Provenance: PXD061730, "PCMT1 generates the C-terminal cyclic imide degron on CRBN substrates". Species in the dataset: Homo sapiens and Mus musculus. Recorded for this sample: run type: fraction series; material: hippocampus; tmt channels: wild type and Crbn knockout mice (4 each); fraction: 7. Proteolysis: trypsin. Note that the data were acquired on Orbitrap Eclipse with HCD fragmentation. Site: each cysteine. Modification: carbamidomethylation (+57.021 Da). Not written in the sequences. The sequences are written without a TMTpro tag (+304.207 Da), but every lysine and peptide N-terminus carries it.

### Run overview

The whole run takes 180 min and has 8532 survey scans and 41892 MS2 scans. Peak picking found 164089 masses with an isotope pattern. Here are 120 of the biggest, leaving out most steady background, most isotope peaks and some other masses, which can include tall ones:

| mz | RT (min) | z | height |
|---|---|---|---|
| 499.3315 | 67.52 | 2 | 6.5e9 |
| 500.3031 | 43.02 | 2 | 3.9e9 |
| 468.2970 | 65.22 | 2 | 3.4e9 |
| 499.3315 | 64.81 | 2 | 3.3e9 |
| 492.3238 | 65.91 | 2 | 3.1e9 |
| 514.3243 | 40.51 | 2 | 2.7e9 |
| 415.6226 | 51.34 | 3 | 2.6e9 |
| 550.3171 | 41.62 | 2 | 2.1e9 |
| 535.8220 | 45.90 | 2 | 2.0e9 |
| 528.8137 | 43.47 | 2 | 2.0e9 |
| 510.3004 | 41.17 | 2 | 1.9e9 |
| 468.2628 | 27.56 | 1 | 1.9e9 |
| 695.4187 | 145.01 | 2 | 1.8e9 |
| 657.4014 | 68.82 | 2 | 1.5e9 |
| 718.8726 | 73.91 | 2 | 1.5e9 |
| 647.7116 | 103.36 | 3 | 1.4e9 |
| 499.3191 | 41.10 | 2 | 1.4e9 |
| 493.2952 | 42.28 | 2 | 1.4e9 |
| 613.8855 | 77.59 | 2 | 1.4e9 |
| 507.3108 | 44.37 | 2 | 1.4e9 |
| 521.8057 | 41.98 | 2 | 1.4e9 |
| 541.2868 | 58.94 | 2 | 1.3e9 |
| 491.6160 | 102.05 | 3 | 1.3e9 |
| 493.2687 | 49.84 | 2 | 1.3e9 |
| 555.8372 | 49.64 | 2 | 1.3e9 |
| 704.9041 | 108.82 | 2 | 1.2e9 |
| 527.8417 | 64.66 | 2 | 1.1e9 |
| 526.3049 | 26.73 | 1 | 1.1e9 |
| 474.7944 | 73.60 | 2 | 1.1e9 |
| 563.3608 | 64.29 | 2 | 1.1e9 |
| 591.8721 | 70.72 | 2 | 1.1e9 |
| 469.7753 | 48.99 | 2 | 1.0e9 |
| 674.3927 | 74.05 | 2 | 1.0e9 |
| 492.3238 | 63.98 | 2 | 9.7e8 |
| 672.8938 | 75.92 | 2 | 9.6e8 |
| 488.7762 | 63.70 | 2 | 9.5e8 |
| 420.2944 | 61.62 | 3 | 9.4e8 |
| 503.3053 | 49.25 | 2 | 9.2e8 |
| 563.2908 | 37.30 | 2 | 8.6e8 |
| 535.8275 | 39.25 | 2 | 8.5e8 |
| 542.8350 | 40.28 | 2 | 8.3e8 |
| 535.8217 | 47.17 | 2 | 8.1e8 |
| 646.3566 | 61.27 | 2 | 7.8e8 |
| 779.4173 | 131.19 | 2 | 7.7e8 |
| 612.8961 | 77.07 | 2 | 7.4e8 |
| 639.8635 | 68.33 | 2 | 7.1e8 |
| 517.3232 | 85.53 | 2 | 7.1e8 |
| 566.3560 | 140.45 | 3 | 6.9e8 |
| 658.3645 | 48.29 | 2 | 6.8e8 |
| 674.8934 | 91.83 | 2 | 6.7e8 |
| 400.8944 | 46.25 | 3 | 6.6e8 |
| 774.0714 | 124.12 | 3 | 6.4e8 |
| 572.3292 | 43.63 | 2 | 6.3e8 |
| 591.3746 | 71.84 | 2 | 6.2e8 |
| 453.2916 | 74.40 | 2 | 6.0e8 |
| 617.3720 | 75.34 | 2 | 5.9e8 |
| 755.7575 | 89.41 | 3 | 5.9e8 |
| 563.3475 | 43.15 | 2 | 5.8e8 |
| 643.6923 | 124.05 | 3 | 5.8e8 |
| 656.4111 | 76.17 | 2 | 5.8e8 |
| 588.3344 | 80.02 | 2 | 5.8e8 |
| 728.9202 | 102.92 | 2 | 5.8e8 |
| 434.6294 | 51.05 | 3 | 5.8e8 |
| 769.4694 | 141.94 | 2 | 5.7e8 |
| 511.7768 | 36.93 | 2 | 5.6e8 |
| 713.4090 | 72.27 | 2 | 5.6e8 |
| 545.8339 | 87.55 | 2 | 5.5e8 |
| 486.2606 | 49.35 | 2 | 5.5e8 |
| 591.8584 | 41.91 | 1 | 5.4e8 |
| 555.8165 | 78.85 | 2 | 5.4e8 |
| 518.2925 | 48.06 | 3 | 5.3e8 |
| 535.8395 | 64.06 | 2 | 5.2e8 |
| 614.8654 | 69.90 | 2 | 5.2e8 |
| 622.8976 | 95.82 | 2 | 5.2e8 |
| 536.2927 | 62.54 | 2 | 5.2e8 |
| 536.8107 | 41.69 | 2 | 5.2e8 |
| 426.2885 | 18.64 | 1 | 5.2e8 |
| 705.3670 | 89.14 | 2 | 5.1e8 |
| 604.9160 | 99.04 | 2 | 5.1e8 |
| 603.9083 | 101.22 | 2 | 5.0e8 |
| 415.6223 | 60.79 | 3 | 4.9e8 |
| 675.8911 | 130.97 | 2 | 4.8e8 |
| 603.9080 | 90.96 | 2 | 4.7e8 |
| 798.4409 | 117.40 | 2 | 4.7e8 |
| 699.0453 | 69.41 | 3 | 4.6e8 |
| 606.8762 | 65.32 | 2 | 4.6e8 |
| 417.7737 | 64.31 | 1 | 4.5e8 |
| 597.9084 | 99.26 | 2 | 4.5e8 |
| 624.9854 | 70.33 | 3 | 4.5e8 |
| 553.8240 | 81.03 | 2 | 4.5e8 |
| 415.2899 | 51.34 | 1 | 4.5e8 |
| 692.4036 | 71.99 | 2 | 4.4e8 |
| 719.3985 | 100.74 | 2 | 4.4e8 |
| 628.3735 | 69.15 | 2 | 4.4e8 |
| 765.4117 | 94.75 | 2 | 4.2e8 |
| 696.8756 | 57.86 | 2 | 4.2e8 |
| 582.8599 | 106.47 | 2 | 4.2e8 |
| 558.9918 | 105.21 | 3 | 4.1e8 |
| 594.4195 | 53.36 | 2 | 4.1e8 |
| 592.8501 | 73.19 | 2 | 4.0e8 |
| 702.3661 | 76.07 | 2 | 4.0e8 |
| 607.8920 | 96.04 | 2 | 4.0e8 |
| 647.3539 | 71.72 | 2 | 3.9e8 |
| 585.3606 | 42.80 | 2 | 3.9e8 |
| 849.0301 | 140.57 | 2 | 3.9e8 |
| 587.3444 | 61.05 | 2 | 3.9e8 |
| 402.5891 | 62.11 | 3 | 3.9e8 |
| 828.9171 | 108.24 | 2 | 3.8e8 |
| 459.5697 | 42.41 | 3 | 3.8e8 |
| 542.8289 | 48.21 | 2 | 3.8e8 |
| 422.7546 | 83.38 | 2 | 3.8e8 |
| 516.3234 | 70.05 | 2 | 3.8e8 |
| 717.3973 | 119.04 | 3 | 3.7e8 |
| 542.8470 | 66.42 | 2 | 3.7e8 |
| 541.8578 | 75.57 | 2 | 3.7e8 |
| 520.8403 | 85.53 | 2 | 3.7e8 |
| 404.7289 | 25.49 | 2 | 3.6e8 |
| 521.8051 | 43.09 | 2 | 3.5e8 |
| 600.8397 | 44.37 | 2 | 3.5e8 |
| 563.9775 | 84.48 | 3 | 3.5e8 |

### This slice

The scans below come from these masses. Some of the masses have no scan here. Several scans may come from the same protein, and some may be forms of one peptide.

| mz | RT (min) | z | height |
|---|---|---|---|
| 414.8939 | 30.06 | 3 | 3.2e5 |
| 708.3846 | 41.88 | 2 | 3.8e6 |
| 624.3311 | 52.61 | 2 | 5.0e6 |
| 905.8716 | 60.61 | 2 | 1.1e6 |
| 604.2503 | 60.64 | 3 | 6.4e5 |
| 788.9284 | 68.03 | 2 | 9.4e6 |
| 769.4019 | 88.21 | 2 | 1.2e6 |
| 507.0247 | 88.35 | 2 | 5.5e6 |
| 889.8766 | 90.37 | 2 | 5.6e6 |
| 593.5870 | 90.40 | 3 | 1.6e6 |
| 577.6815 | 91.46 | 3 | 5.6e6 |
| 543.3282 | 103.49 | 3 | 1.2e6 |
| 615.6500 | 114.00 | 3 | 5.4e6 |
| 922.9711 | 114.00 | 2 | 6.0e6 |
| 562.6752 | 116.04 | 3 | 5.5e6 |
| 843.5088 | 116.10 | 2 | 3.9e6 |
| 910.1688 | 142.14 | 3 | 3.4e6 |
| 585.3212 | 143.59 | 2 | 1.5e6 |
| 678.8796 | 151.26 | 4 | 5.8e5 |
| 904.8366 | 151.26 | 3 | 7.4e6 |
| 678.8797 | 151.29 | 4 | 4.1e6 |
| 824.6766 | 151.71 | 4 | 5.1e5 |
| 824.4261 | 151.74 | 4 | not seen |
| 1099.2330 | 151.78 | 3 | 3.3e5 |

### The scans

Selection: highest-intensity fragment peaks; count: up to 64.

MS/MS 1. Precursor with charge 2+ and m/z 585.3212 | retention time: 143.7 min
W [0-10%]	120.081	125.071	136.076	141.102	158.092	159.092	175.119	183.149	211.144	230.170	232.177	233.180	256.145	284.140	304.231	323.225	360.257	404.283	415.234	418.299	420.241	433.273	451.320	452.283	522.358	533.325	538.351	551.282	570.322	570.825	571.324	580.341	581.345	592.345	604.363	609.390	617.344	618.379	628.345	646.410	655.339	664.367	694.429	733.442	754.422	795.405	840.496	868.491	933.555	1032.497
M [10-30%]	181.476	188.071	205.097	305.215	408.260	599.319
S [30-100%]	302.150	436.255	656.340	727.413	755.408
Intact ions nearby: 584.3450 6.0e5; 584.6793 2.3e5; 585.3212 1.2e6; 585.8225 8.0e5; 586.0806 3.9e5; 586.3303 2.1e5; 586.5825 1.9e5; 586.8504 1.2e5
Candidates, best first:
#1 MYGVLPW	98%
Source protein: Myelin proteolipid protein (Plp1, P60202)
Ion assignments:
imm(Y): 136.076
imm(W): 159.092
internal LP-CO: 183.149
y1: 205.097
internal LP: 211.144
y2-H2O: 284.140
y2: 302.150
tag ion: 305.215
a1: 408.260
y3: 415.234
b1: 436.255
y5: 571.324
b2: 599.319
a3: 628.345
b3: 656.340
a4: 727.413
b4: 755.408
a5: 840.496
b5: 868.491

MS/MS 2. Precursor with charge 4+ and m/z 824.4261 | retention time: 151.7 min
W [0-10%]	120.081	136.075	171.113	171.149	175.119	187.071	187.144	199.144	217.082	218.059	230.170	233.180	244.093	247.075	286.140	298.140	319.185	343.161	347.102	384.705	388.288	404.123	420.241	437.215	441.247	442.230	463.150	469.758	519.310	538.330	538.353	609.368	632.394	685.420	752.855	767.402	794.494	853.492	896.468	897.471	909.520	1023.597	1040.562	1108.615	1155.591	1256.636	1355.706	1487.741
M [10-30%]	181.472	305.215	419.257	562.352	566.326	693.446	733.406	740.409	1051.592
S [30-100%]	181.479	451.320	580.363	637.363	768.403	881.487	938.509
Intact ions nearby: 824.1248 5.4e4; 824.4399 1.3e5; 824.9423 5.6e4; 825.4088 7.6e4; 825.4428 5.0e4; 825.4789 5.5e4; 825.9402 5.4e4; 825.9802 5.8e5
Candidates, best first:
#1 NFAMIGLGCGEGGEIIVTDM[+15.9949]DTIEK	90%
Source protein: Ubiquitin-like modifier-activating enzyme 1 (UBA1, P22314, Homo sapiens)
Ion assignments:
imm(F): 120.081
internal IG: 171.113
internal GE: 187.071
internal TD: 217.082
internal GC: 218.059
internal GEG: 244.093
tag ion: 305.215
internal CGE: 347.102
internal GCGE: 404.123
b1: 419.257
y1: 451.320
a2: 538.330
y2-H2O: 562.352
b2: 566.326
y2: 580.363
a3: 609.368
b3: 637.363
y3: 693.446
a4: 740.409
b4: 768.403
y4: 794.494
a5: 853.492
b5: 881.487
y5: 909.520
b6: 938.509
a7: 1023.597
b7: 1051.592
b8: 1108.615

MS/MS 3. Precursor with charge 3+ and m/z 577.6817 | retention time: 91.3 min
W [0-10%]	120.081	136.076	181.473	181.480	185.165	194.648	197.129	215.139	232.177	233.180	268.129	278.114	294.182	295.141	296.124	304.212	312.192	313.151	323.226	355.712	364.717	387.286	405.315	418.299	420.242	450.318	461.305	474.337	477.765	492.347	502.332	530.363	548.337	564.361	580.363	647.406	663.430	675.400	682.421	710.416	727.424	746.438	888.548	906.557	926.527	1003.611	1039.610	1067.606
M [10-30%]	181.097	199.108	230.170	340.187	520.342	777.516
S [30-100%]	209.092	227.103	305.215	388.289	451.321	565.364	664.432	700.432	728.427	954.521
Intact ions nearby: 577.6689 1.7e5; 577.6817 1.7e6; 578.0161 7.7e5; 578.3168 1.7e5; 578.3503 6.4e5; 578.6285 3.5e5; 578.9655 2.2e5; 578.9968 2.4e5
Candidates, best first: unassigned

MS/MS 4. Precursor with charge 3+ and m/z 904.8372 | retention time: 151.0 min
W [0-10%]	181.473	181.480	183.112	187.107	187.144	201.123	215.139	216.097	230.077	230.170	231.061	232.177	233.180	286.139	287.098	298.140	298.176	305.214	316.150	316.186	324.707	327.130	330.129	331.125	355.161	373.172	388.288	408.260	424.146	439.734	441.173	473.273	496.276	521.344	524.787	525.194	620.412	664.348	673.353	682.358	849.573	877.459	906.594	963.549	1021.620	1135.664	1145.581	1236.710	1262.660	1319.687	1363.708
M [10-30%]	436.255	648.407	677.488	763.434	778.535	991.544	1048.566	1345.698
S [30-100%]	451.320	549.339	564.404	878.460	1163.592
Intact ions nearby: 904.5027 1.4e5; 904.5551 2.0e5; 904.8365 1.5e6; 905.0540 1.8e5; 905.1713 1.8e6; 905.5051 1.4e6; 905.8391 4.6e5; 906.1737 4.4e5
Candidates, best first:
#1 MLVDDIGDVTITNDGATILK	99%
Source protein: T-complex protein 1 subunit alpha (Tcp1, P11983)
Ion assignments:
internal VT-H2O: 183.112
internal TI-CO: 187.144
internal VT: 201.123
internal TI: 215.139
internal TN: 216.097
internal ND: 230.077
internal DD: 231.061
internal DIG: 286.139
internal NDG: 287.098
internal DVT-H2O: 298.140
internal TIT-H2O: 298.176
tag ion: 305.214
internal DVT: 316.150
internal TIT: 316.186
internal VDD: 330.129
internal TND: 331.125
internal GDVT: 373.172
a1: 408.260
b1: 436.255
y1: 451.320
a2: 521.344
b2: 549.339
y2: 564.404
a3: 620.412
b3: 648.407
y3: 677.488
b4: 763.434
y4: 778.535
y5: 849.573
b5: 878.460
y6: 906.594
a6: 963.549
b6: 991.544
y7: 1021.620
b7: 1048.566
y8: 1135.664
b8-H2O: 1145.581
b8: 1163.592
y9: 1236.710
b9: 1262.660
b10-H2O: 1345.698
b10: 1363.708

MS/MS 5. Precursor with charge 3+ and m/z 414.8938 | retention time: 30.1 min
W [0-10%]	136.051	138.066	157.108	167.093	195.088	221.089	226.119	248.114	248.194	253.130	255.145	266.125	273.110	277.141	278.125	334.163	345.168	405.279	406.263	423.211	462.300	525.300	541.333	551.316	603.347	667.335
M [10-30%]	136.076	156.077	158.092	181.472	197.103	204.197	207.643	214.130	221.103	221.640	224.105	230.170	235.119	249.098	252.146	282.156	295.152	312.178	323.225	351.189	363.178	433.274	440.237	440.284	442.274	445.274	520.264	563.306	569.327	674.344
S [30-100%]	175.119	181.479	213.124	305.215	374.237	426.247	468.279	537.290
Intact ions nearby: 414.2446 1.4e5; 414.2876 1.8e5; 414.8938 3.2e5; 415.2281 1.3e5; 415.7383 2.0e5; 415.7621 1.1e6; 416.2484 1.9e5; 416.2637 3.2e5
Candidates, best first:
#1 YTHPQHR	99%
Source protein: Rho guanine nucleotide exchange factor 4 (Arhgef4, Q7TNR9)
Ion assignments:
imm(Y): 136.076
y1-H2O: 157.108
y1-NH3: 158.092
y1: 175.119
y2-NH3: 295.152
tag ion: 305.215
y2: 312.178
internal HPQ: 363.178
y3-NH3: 423.211
y3: 440.237
a1: 440.284
b1: 468.279
y4-NH3: 520.264
y4: 537.290
a2: 541.333
b2-H2O: 551.316
b2: 569.327
y5: 674.344

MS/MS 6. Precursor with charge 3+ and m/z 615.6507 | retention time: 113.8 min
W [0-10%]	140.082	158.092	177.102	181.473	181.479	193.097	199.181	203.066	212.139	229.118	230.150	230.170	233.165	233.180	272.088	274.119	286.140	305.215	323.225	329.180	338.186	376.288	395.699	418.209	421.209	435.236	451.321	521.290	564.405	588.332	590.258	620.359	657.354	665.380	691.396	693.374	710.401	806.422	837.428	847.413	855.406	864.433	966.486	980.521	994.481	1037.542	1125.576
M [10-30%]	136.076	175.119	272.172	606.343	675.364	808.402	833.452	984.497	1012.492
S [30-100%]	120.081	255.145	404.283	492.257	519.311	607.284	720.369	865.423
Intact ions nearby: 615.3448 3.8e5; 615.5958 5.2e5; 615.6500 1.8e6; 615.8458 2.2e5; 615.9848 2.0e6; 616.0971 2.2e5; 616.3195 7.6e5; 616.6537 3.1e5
Candidates, best first:
#1 VDSSN[+0.9840]GFLIDGYPR	99%
Source protein: Adenylate kinase isoenzyme 1 (Ak1, Q9R0Y5)
Ion assignments:
imm(F): 120.081
imm(Y): 136.076
y1-NH3: 158.092
y1: 175.119
internal DS: 203.066
internal ID: 229.118
y2-NH3: 255.145
y2: 272.172
internal IDG: 286.140
tag ion: 305.215
a1: 376.288
b1: 404.283
y3-NH3: 418.209
y3: 435.236
y4: 492.257
b2: 519.311
b3-H2O: 588.332
y5-NH3: 590.258
b3: 606.343
y5: 607.284
a4: 665.380
b4-H2O: 675.364
b4: 693.374
y6: 720.369
b5: 808.402
y7: 833.452
a6: 837.428
b6-H2O: 847.413
b6: 865.423
y8: 980.521
a7: 984.497
b7-H2O: 994.481
b7: 1012.492
y9: 1037.542
b8: 1125.576

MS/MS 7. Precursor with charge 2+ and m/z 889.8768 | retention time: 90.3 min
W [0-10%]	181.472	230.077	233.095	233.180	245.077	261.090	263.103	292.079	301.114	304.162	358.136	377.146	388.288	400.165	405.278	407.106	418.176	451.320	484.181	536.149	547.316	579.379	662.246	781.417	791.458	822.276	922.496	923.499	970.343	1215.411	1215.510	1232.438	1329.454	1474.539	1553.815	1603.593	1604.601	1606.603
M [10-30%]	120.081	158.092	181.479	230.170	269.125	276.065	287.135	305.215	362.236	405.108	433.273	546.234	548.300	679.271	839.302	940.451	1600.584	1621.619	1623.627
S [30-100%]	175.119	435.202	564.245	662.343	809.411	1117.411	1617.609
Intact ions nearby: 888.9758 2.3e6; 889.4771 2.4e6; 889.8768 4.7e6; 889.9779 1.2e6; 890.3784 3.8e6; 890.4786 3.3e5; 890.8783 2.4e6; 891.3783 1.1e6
Candidates, best first:
#1 GANDFMCDEMER	99%
Source protein: T-complex protein 1 subunit alpha (Tcp1, P11983)
Ion assignments:
imm(F): 120.081
y1-NH3: 158.092
y1: 175.119
internal ND: 230.077
internal EM-CO: 233.095
internal DE: 245.077
internal EM: 261.090
internal DF: 263.103
internal CD: 276.065
y2-NH3: 287.135
internal MC: 292.079
internal AND: 301.114
y2: 304.162
tag ion: 305.215
b1: 362.236
internal NDF: 377.146
internal CDE: 405.108
a2: 405.278
internal MCD: 407.106
y3-NH3: 418.176
b2: 433.273
y3: 435.202
internal MCDE: 536.149
y4-H2O: 546.234
b3: 547.316
y4: 564.245
y5-NH3: 662.246
b4: 662.343
y5: 679.271
a5: 781.417
b5: 809.411
y6-NH3: 822.276
y6: 839.302
b6: 940.451
y7: 970.343
y8: 1117.411
y9-NH3: 1215.411
b8: 1215.510
y9: 1232.438
y10-NH3: 1329.454

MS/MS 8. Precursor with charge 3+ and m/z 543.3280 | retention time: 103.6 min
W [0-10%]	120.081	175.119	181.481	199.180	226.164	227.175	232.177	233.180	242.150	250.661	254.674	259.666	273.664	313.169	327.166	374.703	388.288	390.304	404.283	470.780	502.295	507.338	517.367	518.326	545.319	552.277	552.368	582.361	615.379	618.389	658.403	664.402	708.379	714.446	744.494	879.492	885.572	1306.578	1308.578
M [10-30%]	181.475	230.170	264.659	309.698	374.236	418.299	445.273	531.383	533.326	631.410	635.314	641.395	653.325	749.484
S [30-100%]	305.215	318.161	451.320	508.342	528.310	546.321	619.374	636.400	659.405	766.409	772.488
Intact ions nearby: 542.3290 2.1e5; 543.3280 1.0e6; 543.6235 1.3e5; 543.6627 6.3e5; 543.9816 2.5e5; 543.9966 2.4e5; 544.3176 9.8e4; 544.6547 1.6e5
Candidates, best first:
#1 CSTILLQGK	99%
Source protein: Sodium/potassium-transporting ATPase subunit alpha-3 (ATP1A3, P13637, Homo sapiens)
Ion assignments:
y1++: 226.164
y2++: 254.674
tag ion: 305.215
y1: 451.320
y2: 508.342
b2: 552.277
y3-H2O: 618.389
y3-NH3: 619.374
b3-H2O: 635.314
y3: 636.400
b3: 653.325
y4: 749.484
b4: 766.409
b5: 879.492

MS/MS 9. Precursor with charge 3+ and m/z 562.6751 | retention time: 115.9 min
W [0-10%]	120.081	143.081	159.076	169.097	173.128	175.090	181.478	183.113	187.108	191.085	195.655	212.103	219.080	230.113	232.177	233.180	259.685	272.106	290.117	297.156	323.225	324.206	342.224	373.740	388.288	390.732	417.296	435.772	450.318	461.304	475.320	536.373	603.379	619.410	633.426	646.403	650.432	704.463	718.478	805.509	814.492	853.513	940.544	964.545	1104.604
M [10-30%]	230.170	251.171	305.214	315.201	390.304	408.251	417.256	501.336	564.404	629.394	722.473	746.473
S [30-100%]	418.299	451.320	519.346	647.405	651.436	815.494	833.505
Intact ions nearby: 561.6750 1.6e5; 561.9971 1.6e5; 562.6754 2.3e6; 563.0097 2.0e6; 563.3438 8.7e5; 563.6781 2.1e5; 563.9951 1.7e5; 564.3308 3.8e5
Candidates, best first:
#1 ITQVSMASLK	99%
Source protein: Exocyst complex component 2 (Exoc2, Q9D4H1)
Ion assignments:
internal AS: 159.076
internal VS-H2O: 169.097
internal VS: 187.108
internal SM-CO: 191.085
internal TQ-H2O: 212.103
internal SM: 219.080
internal TQ: 230.113
internal SMA-H2O: 272.106
internal SMA: 290.117
tag ion: 305.214
a1: 390.304
b1: 418.299
y1: 451.320
b2-H2O: 501.336
b2: 519.346
y2: 564.404
a3: 619.410
b3-H2O: 629.394
y3-H2O: 633.426
b3: 647.405
y3: 651.436
y4-H2O: 704.463
a4: 718.478
y4: 722.473
b4: 746.473
a5: 805.509
b5-H2O: 815.494
b5: 833.505
y5: 853.513
y6: 940.544
b6: 964.545
b8-H2O: 1104.604

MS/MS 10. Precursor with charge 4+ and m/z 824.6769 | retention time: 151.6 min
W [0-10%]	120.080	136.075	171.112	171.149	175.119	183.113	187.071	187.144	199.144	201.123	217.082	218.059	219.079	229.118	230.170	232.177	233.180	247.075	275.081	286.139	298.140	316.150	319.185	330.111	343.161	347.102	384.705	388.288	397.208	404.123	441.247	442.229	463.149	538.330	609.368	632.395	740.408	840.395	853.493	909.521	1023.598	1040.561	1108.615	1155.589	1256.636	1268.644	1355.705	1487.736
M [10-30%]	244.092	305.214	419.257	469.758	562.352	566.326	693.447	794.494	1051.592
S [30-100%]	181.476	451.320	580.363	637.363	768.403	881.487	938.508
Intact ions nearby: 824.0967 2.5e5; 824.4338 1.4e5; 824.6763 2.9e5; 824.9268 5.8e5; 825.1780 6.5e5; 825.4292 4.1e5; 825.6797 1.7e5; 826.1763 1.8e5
Candidates, best first:
#1 NFAMIGLGCGEGGEIIVTDM[+15.9949]DTIEK isolated at M+1	90%
Source protein: Ubiquitin-like modifier-activating enzyme 1 (UBA1, P22314, Homo sapiens)
Ion assignments:
imm(F): 120.080
internal IG: 171.112
internal VT-H2O: 183.113
internal GE: 187.071
internal VT: 201.123
internal TD: 217.082
internal GC: 218.059
internal GEG: 244.092
internal GCG: 275.081
internal VTD-H2O: 298.140
tag ion: 305.214
internal VTD: 316.150
internal CGE: 347.102
internal GCGE: 404.123
b1: 419.257
y1: 451.320
a2: 538.330
y2-H2O: 562.352
b2: 566.326
y2: 580.363
a3: 609.368
b3: 637.363
y3: 693.447
a4: 740.408
b4: 768.403
y4: 794.494
a5: 853.493
b5: 881.487
y5: 909.521
b6: 938.508
a7: 1023.598
b7: 1051.592
b8: 1108.615
b9: 1268.644

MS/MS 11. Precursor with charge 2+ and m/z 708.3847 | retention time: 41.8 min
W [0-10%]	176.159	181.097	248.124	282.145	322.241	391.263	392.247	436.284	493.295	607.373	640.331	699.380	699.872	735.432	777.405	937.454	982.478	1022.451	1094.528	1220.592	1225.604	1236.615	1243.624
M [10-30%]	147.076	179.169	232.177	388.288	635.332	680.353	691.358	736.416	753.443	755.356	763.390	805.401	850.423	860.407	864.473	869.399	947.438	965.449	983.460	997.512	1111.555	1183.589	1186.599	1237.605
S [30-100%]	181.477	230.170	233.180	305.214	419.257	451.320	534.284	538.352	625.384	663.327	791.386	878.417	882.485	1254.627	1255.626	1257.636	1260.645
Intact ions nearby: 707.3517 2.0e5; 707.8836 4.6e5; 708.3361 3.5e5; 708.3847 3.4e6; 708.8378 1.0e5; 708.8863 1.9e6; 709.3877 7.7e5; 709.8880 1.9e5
Candidates, best first:
#1 NDEQSSK	99%
Source protein: Leucine zipper protein 2 (Luzp2, Q8BGY3)
Ion assignments:
tag ion: 305.214
a1: 391.263
b1: 419.257
y1: 451.320
b2: 534.284
y2: 538.352
y3-H2O: 607.373
y3: 625.384
a3: 635.332
b3: 663.327
parent-H2O++: 699.380
parent-NH3++: 699.872
y4-H2O: 735.432
y4-NH3: 736.416
y4: 753.443
a4: 763.390
b4: 791.386
a5: 850.423
b5-H2O: 860.407
y5-H2O: 864.473
b5: 878.417
y5: 882.485
a6: 937.454
b6-H2O: 947.438
b6: 965.449
y6: 997.512

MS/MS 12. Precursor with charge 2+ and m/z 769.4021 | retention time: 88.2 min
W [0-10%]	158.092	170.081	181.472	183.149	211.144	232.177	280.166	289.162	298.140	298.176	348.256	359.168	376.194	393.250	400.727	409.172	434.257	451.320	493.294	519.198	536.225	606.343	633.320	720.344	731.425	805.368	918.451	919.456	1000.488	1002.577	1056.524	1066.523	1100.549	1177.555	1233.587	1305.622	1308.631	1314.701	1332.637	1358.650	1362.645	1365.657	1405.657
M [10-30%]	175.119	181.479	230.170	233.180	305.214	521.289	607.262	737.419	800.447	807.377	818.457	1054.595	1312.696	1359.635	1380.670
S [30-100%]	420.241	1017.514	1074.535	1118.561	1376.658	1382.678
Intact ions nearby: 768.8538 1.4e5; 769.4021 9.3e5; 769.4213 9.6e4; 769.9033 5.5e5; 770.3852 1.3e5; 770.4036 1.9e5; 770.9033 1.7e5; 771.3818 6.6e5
Candidates, best first:
#1 DTPLSLACSGGR	99%
Source protein: Ankyrin repeat domain-containing protein 17 (Ankrd17, Q99NH0) (or a close relative)
Ion assignments:
y1-NH3: 158.092
y1: 175.119
internal PL-CO: 183.149
internal PL: 211.144
internal PLS-H2O: 280.166
y3: 289.162
internal PLS: 298.176
tag ion: 305.214
y4-NH3: 359.168
y4: 376.194
b1: 420.241
a2: 493.294
y5-NH3: 519.198
b2: 521.289
y5: 536.225
y6: 607.262
y7: 720.344
b4: 731.425
b5-H2O: 800.447
y8: 807.377
b5: 818.457
y10-NH3: 1000.488
b7: 1002.577
y10: 1017.514
y11-H2O: 1100.549
y11: 1118.561

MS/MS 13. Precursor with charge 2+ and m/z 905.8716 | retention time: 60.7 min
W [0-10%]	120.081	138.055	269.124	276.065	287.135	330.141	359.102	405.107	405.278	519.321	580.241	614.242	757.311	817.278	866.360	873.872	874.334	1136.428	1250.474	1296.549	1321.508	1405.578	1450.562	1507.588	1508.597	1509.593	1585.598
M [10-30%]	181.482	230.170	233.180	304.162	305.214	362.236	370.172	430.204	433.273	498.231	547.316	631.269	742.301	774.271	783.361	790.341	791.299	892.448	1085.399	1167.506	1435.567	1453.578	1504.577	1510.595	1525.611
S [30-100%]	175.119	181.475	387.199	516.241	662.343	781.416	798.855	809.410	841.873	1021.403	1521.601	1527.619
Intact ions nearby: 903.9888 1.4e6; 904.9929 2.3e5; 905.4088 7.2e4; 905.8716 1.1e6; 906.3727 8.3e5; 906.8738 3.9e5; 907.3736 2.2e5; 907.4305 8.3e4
Relative to scan 7, the neutral mass is about 31.99 Da heavier. The peaks in common include scan 7's b1, b2, b3, b4, b5, y1 and y2.
Candidates, best first:
#1 GANDFM[+15.9949]CDEM[+15.9949]ER	99%
Source protein: T-complex protein 1 subunit alpha (Tcp1, P11983)
Ion assignments:
imm(F): 120.081
y1: 175.119
y2-NH3: 287.135
y2: 304.162
tag ion: 305.214
b1: 362.236
y3-CH4SO: 387.199
internal CDE: 405.107
a2: 405.278
b2: 433.273
y4-CH4SO: 516.241
a3: 519.321
b3: 547.316
y4: 580.241
y5-CH4SO: 631.269
b4: 662.343
a5: 781.416
y6-CH4SO: 791.299
b5: 809.410
parent-CH4SO++: 873.872
b6-CH4SO: 892.448
y8-CH4SO: 1085.399
b8-CH4SO: 1167.506
b9-CH4SO: 1296.549
b10: 1507.588
b10 iso1: 1508.597
b10 iso2: 1509.593
b10 iso3: 1510.595

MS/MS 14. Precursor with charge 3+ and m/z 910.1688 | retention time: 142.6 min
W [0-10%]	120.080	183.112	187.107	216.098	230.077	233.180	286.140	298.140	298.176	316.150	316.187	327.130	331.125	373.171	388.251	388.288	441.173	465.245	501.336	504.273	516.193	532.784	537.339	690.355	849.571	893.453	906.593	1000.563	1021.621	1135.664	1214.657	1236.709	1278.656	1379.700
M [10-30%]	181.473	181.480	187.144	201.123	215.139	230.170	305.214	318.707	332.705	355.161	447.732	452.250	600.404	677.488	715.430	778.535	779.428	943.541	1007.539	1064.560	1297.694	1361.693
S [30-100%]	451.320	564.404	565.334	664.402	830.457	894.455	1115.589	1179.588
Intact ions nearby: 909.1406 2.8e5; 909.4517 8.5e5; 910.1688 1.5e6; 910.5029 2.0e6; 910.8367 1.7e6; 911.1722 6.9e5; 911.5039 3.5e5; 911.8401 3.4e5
Compared with scan 4, the neutral mass is about 15.99 Da heavier. Recurring here: scan 4's y2, y3, y4, y5, y6, y7, y8 and y9. Shifted by that mass: that scan's b1 to 452.250, b2 to 565.334, b3 to 664.402, b4 to 779.428, b5 to 894.455.
Candidates, best first:
#1 M[+15.9949]LVDDIGDVTITNDGATILK	99%
Source protein: T-complex protein 1 subunit alpha (Tcp1, P11983)
Ion assignments:
internal VT-H2O: 183.112
internal TI-CO: 187.144
internal VT: 201.123
internal TI: 215.139
internal TN: 216.098
internal ND: 230.077
internal DIG: 286.140
internal DVT-H2O: 298.140
internal TIT-H2O: 298.176
tag ion: 305.214
internal DVT: 316.150
internal TIT: 316.187
internal TND: 331.125
internal GDVT: 373.171
y1: 451.320
b1: 452.250
b2-CH4SO: 501.336
a2: 537.339
y2: 564.404
b2: 565.334
b3-CH4SO: 600.404
b3: 664.402
y3: 677.488
b4-CH4SO: 715.430
y4: 778.535
b4: 779.428
b5-CH4SO: 830.457
y5: 849.571
b5: 894.455
y6: 906.593
b6-CH4SO: 943.541
b7-CH4SO: 1000.563
b6: 1007.539
y7: 1021.621
b7: 1064.560
b8-CH4SO: 1115.589
y8: 1135.664
b8: 1179.588
b9-CH4SO: 1214.657
y9: 1236.709
b9: 1278.656
b10-H2O: 1361.693
b10: 1379.700

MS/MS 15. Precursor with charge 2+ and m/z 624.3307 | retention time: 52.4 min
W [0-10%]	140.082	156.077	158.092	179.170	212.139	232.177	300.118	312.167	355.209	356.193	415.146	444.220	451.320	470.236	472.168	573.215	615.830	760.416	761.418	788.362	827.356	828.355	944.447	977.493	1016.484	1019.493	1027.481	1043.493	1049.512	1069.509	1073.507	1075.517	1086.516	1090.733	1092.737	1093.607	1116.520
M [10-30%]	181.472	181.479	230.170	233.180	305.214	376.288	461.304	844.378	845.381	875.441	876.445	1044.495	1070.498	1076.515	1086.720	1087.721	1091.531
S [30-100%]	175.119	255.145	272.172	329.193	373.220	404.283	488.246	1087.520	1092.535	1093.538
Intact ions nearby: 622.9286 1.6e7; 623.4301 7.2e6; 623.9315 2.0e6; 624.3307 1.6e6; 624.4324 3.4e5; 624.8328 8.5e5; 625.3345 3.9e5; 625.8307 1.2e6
Candidates, best first:
#1 VGPSDDTPR	99%
Source protein: Phosphoinositide 3-kinase regulatory subunit 4 (Pik3r4, Q8VD65)
Ion assignments:
y1-NH3: 158.092
y1: 175.119
y2-NH3: 255.145
y2: 272.172
internal PSD: 300.118
tag ion: 305.214
y3-H2O: 355.209
y3-NH3: 356.193
y3: 373.220
a1: 376.288
b1: 404.283
internal PSDD: 415.146
b2: 461.304
y4-H2O: 470.236
y4: 488.246
b5: 760.416
y8-NH3: 827.356
y8: 844.378
b6: 875.441

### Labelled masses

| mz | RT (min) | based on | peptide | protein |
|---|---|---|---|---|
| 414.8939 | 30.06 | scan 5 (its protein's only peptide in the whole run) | YTHPQHR | Arhgef4 (rests on one peptide) |
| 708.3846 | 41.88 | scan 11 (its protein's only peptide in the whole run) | NDEQSSK | Luzp2 (rests on one peptide) |
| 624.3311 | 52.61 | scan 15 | VGPSDDTPR | Pik3r4 |
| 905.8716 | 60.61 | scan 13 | GANDFM[+15.9949]CDEM[+15.9949]ER | Tcp1 |
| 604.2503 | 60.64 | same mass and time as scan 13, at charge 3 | GANDFM[+15.9949]CDEM[+15.9949]ER | Tcp1 |
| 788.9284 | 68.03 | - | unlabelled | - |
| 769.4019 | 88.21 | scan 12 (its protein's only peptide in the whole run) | DTPLSLACSGGR | Ankrd17 (or a close relative) (rests on one peptide) |
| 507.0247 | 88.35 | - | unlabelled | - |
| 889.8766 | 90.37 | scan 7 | GANDFMCDEMER | Tcp1 |
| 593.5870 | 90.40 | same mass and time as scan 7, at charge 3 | GANDFMCDEMER | Tcp1 |
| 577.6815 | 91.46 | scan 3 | unlabelled | - |
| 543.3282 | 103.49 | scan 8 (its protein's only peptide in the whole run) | CSTILLQGK | ATP1A3 (rests on one peptide) |
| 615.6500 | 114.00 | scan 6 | VDSSN[+0.9840]GFLIDGYPR | Ak1 |
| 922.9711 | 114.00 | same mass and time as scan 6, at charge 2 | VDSSN[+0.9840]GFLIDGYPR | Ak1 |
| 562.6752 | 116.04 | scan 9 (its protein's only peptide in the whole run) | ITQVSMASLK | Exoc2 (rests on one peptide) |
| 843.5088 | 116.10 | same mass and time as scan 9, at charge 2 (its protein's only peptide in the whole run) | ITQVSMASLK | Exoc2 (rests on one peptide) |
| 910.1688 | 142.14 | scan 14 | M[+15.9949]LVDDIGDVTITNDGATILK | Tcp1 |
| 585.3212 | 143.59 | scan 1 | MYGVLPW | Plp1 |
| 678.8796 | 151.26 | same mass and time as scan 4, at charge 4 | MLVDDIGDVTITNDGATILK | Tcp1 |
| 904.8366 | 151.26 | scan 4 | MLVDDIGDVTITNDGATILK | Tcp1 |
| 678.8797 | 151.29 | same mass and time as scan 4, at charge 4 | MLVDDIGDVTITNDGATILK | Tcp1 |
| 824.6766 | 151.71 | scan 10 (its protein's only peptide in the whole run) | NFAMIGLGCGEGGEIIVTDM[+15.9949]DTIEK isolated at M+1 | UBA1 (rests on one peptide) |
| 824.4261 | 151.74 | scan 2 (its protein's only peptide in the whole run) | NFAMIGLGCGEGGEIIVTDM[+15.9949]DTIEK | UBA1 (rests on one peptide) |
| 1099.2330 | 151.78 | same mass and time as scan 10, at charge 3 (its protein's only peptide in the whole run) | NFAMIGLGCGEGGEIIVTDM[+15.9949]DTIEK isolated at M+1 | UBA1 (rests on one peptide) |

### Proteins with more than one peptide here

- Scans 4, 7, 13 and 14: 2 peptides of T-complex protein 1 subunit alpha (Tcp1, P11983). These scans cover residues 44-63 and 379-390 of its 556 residues.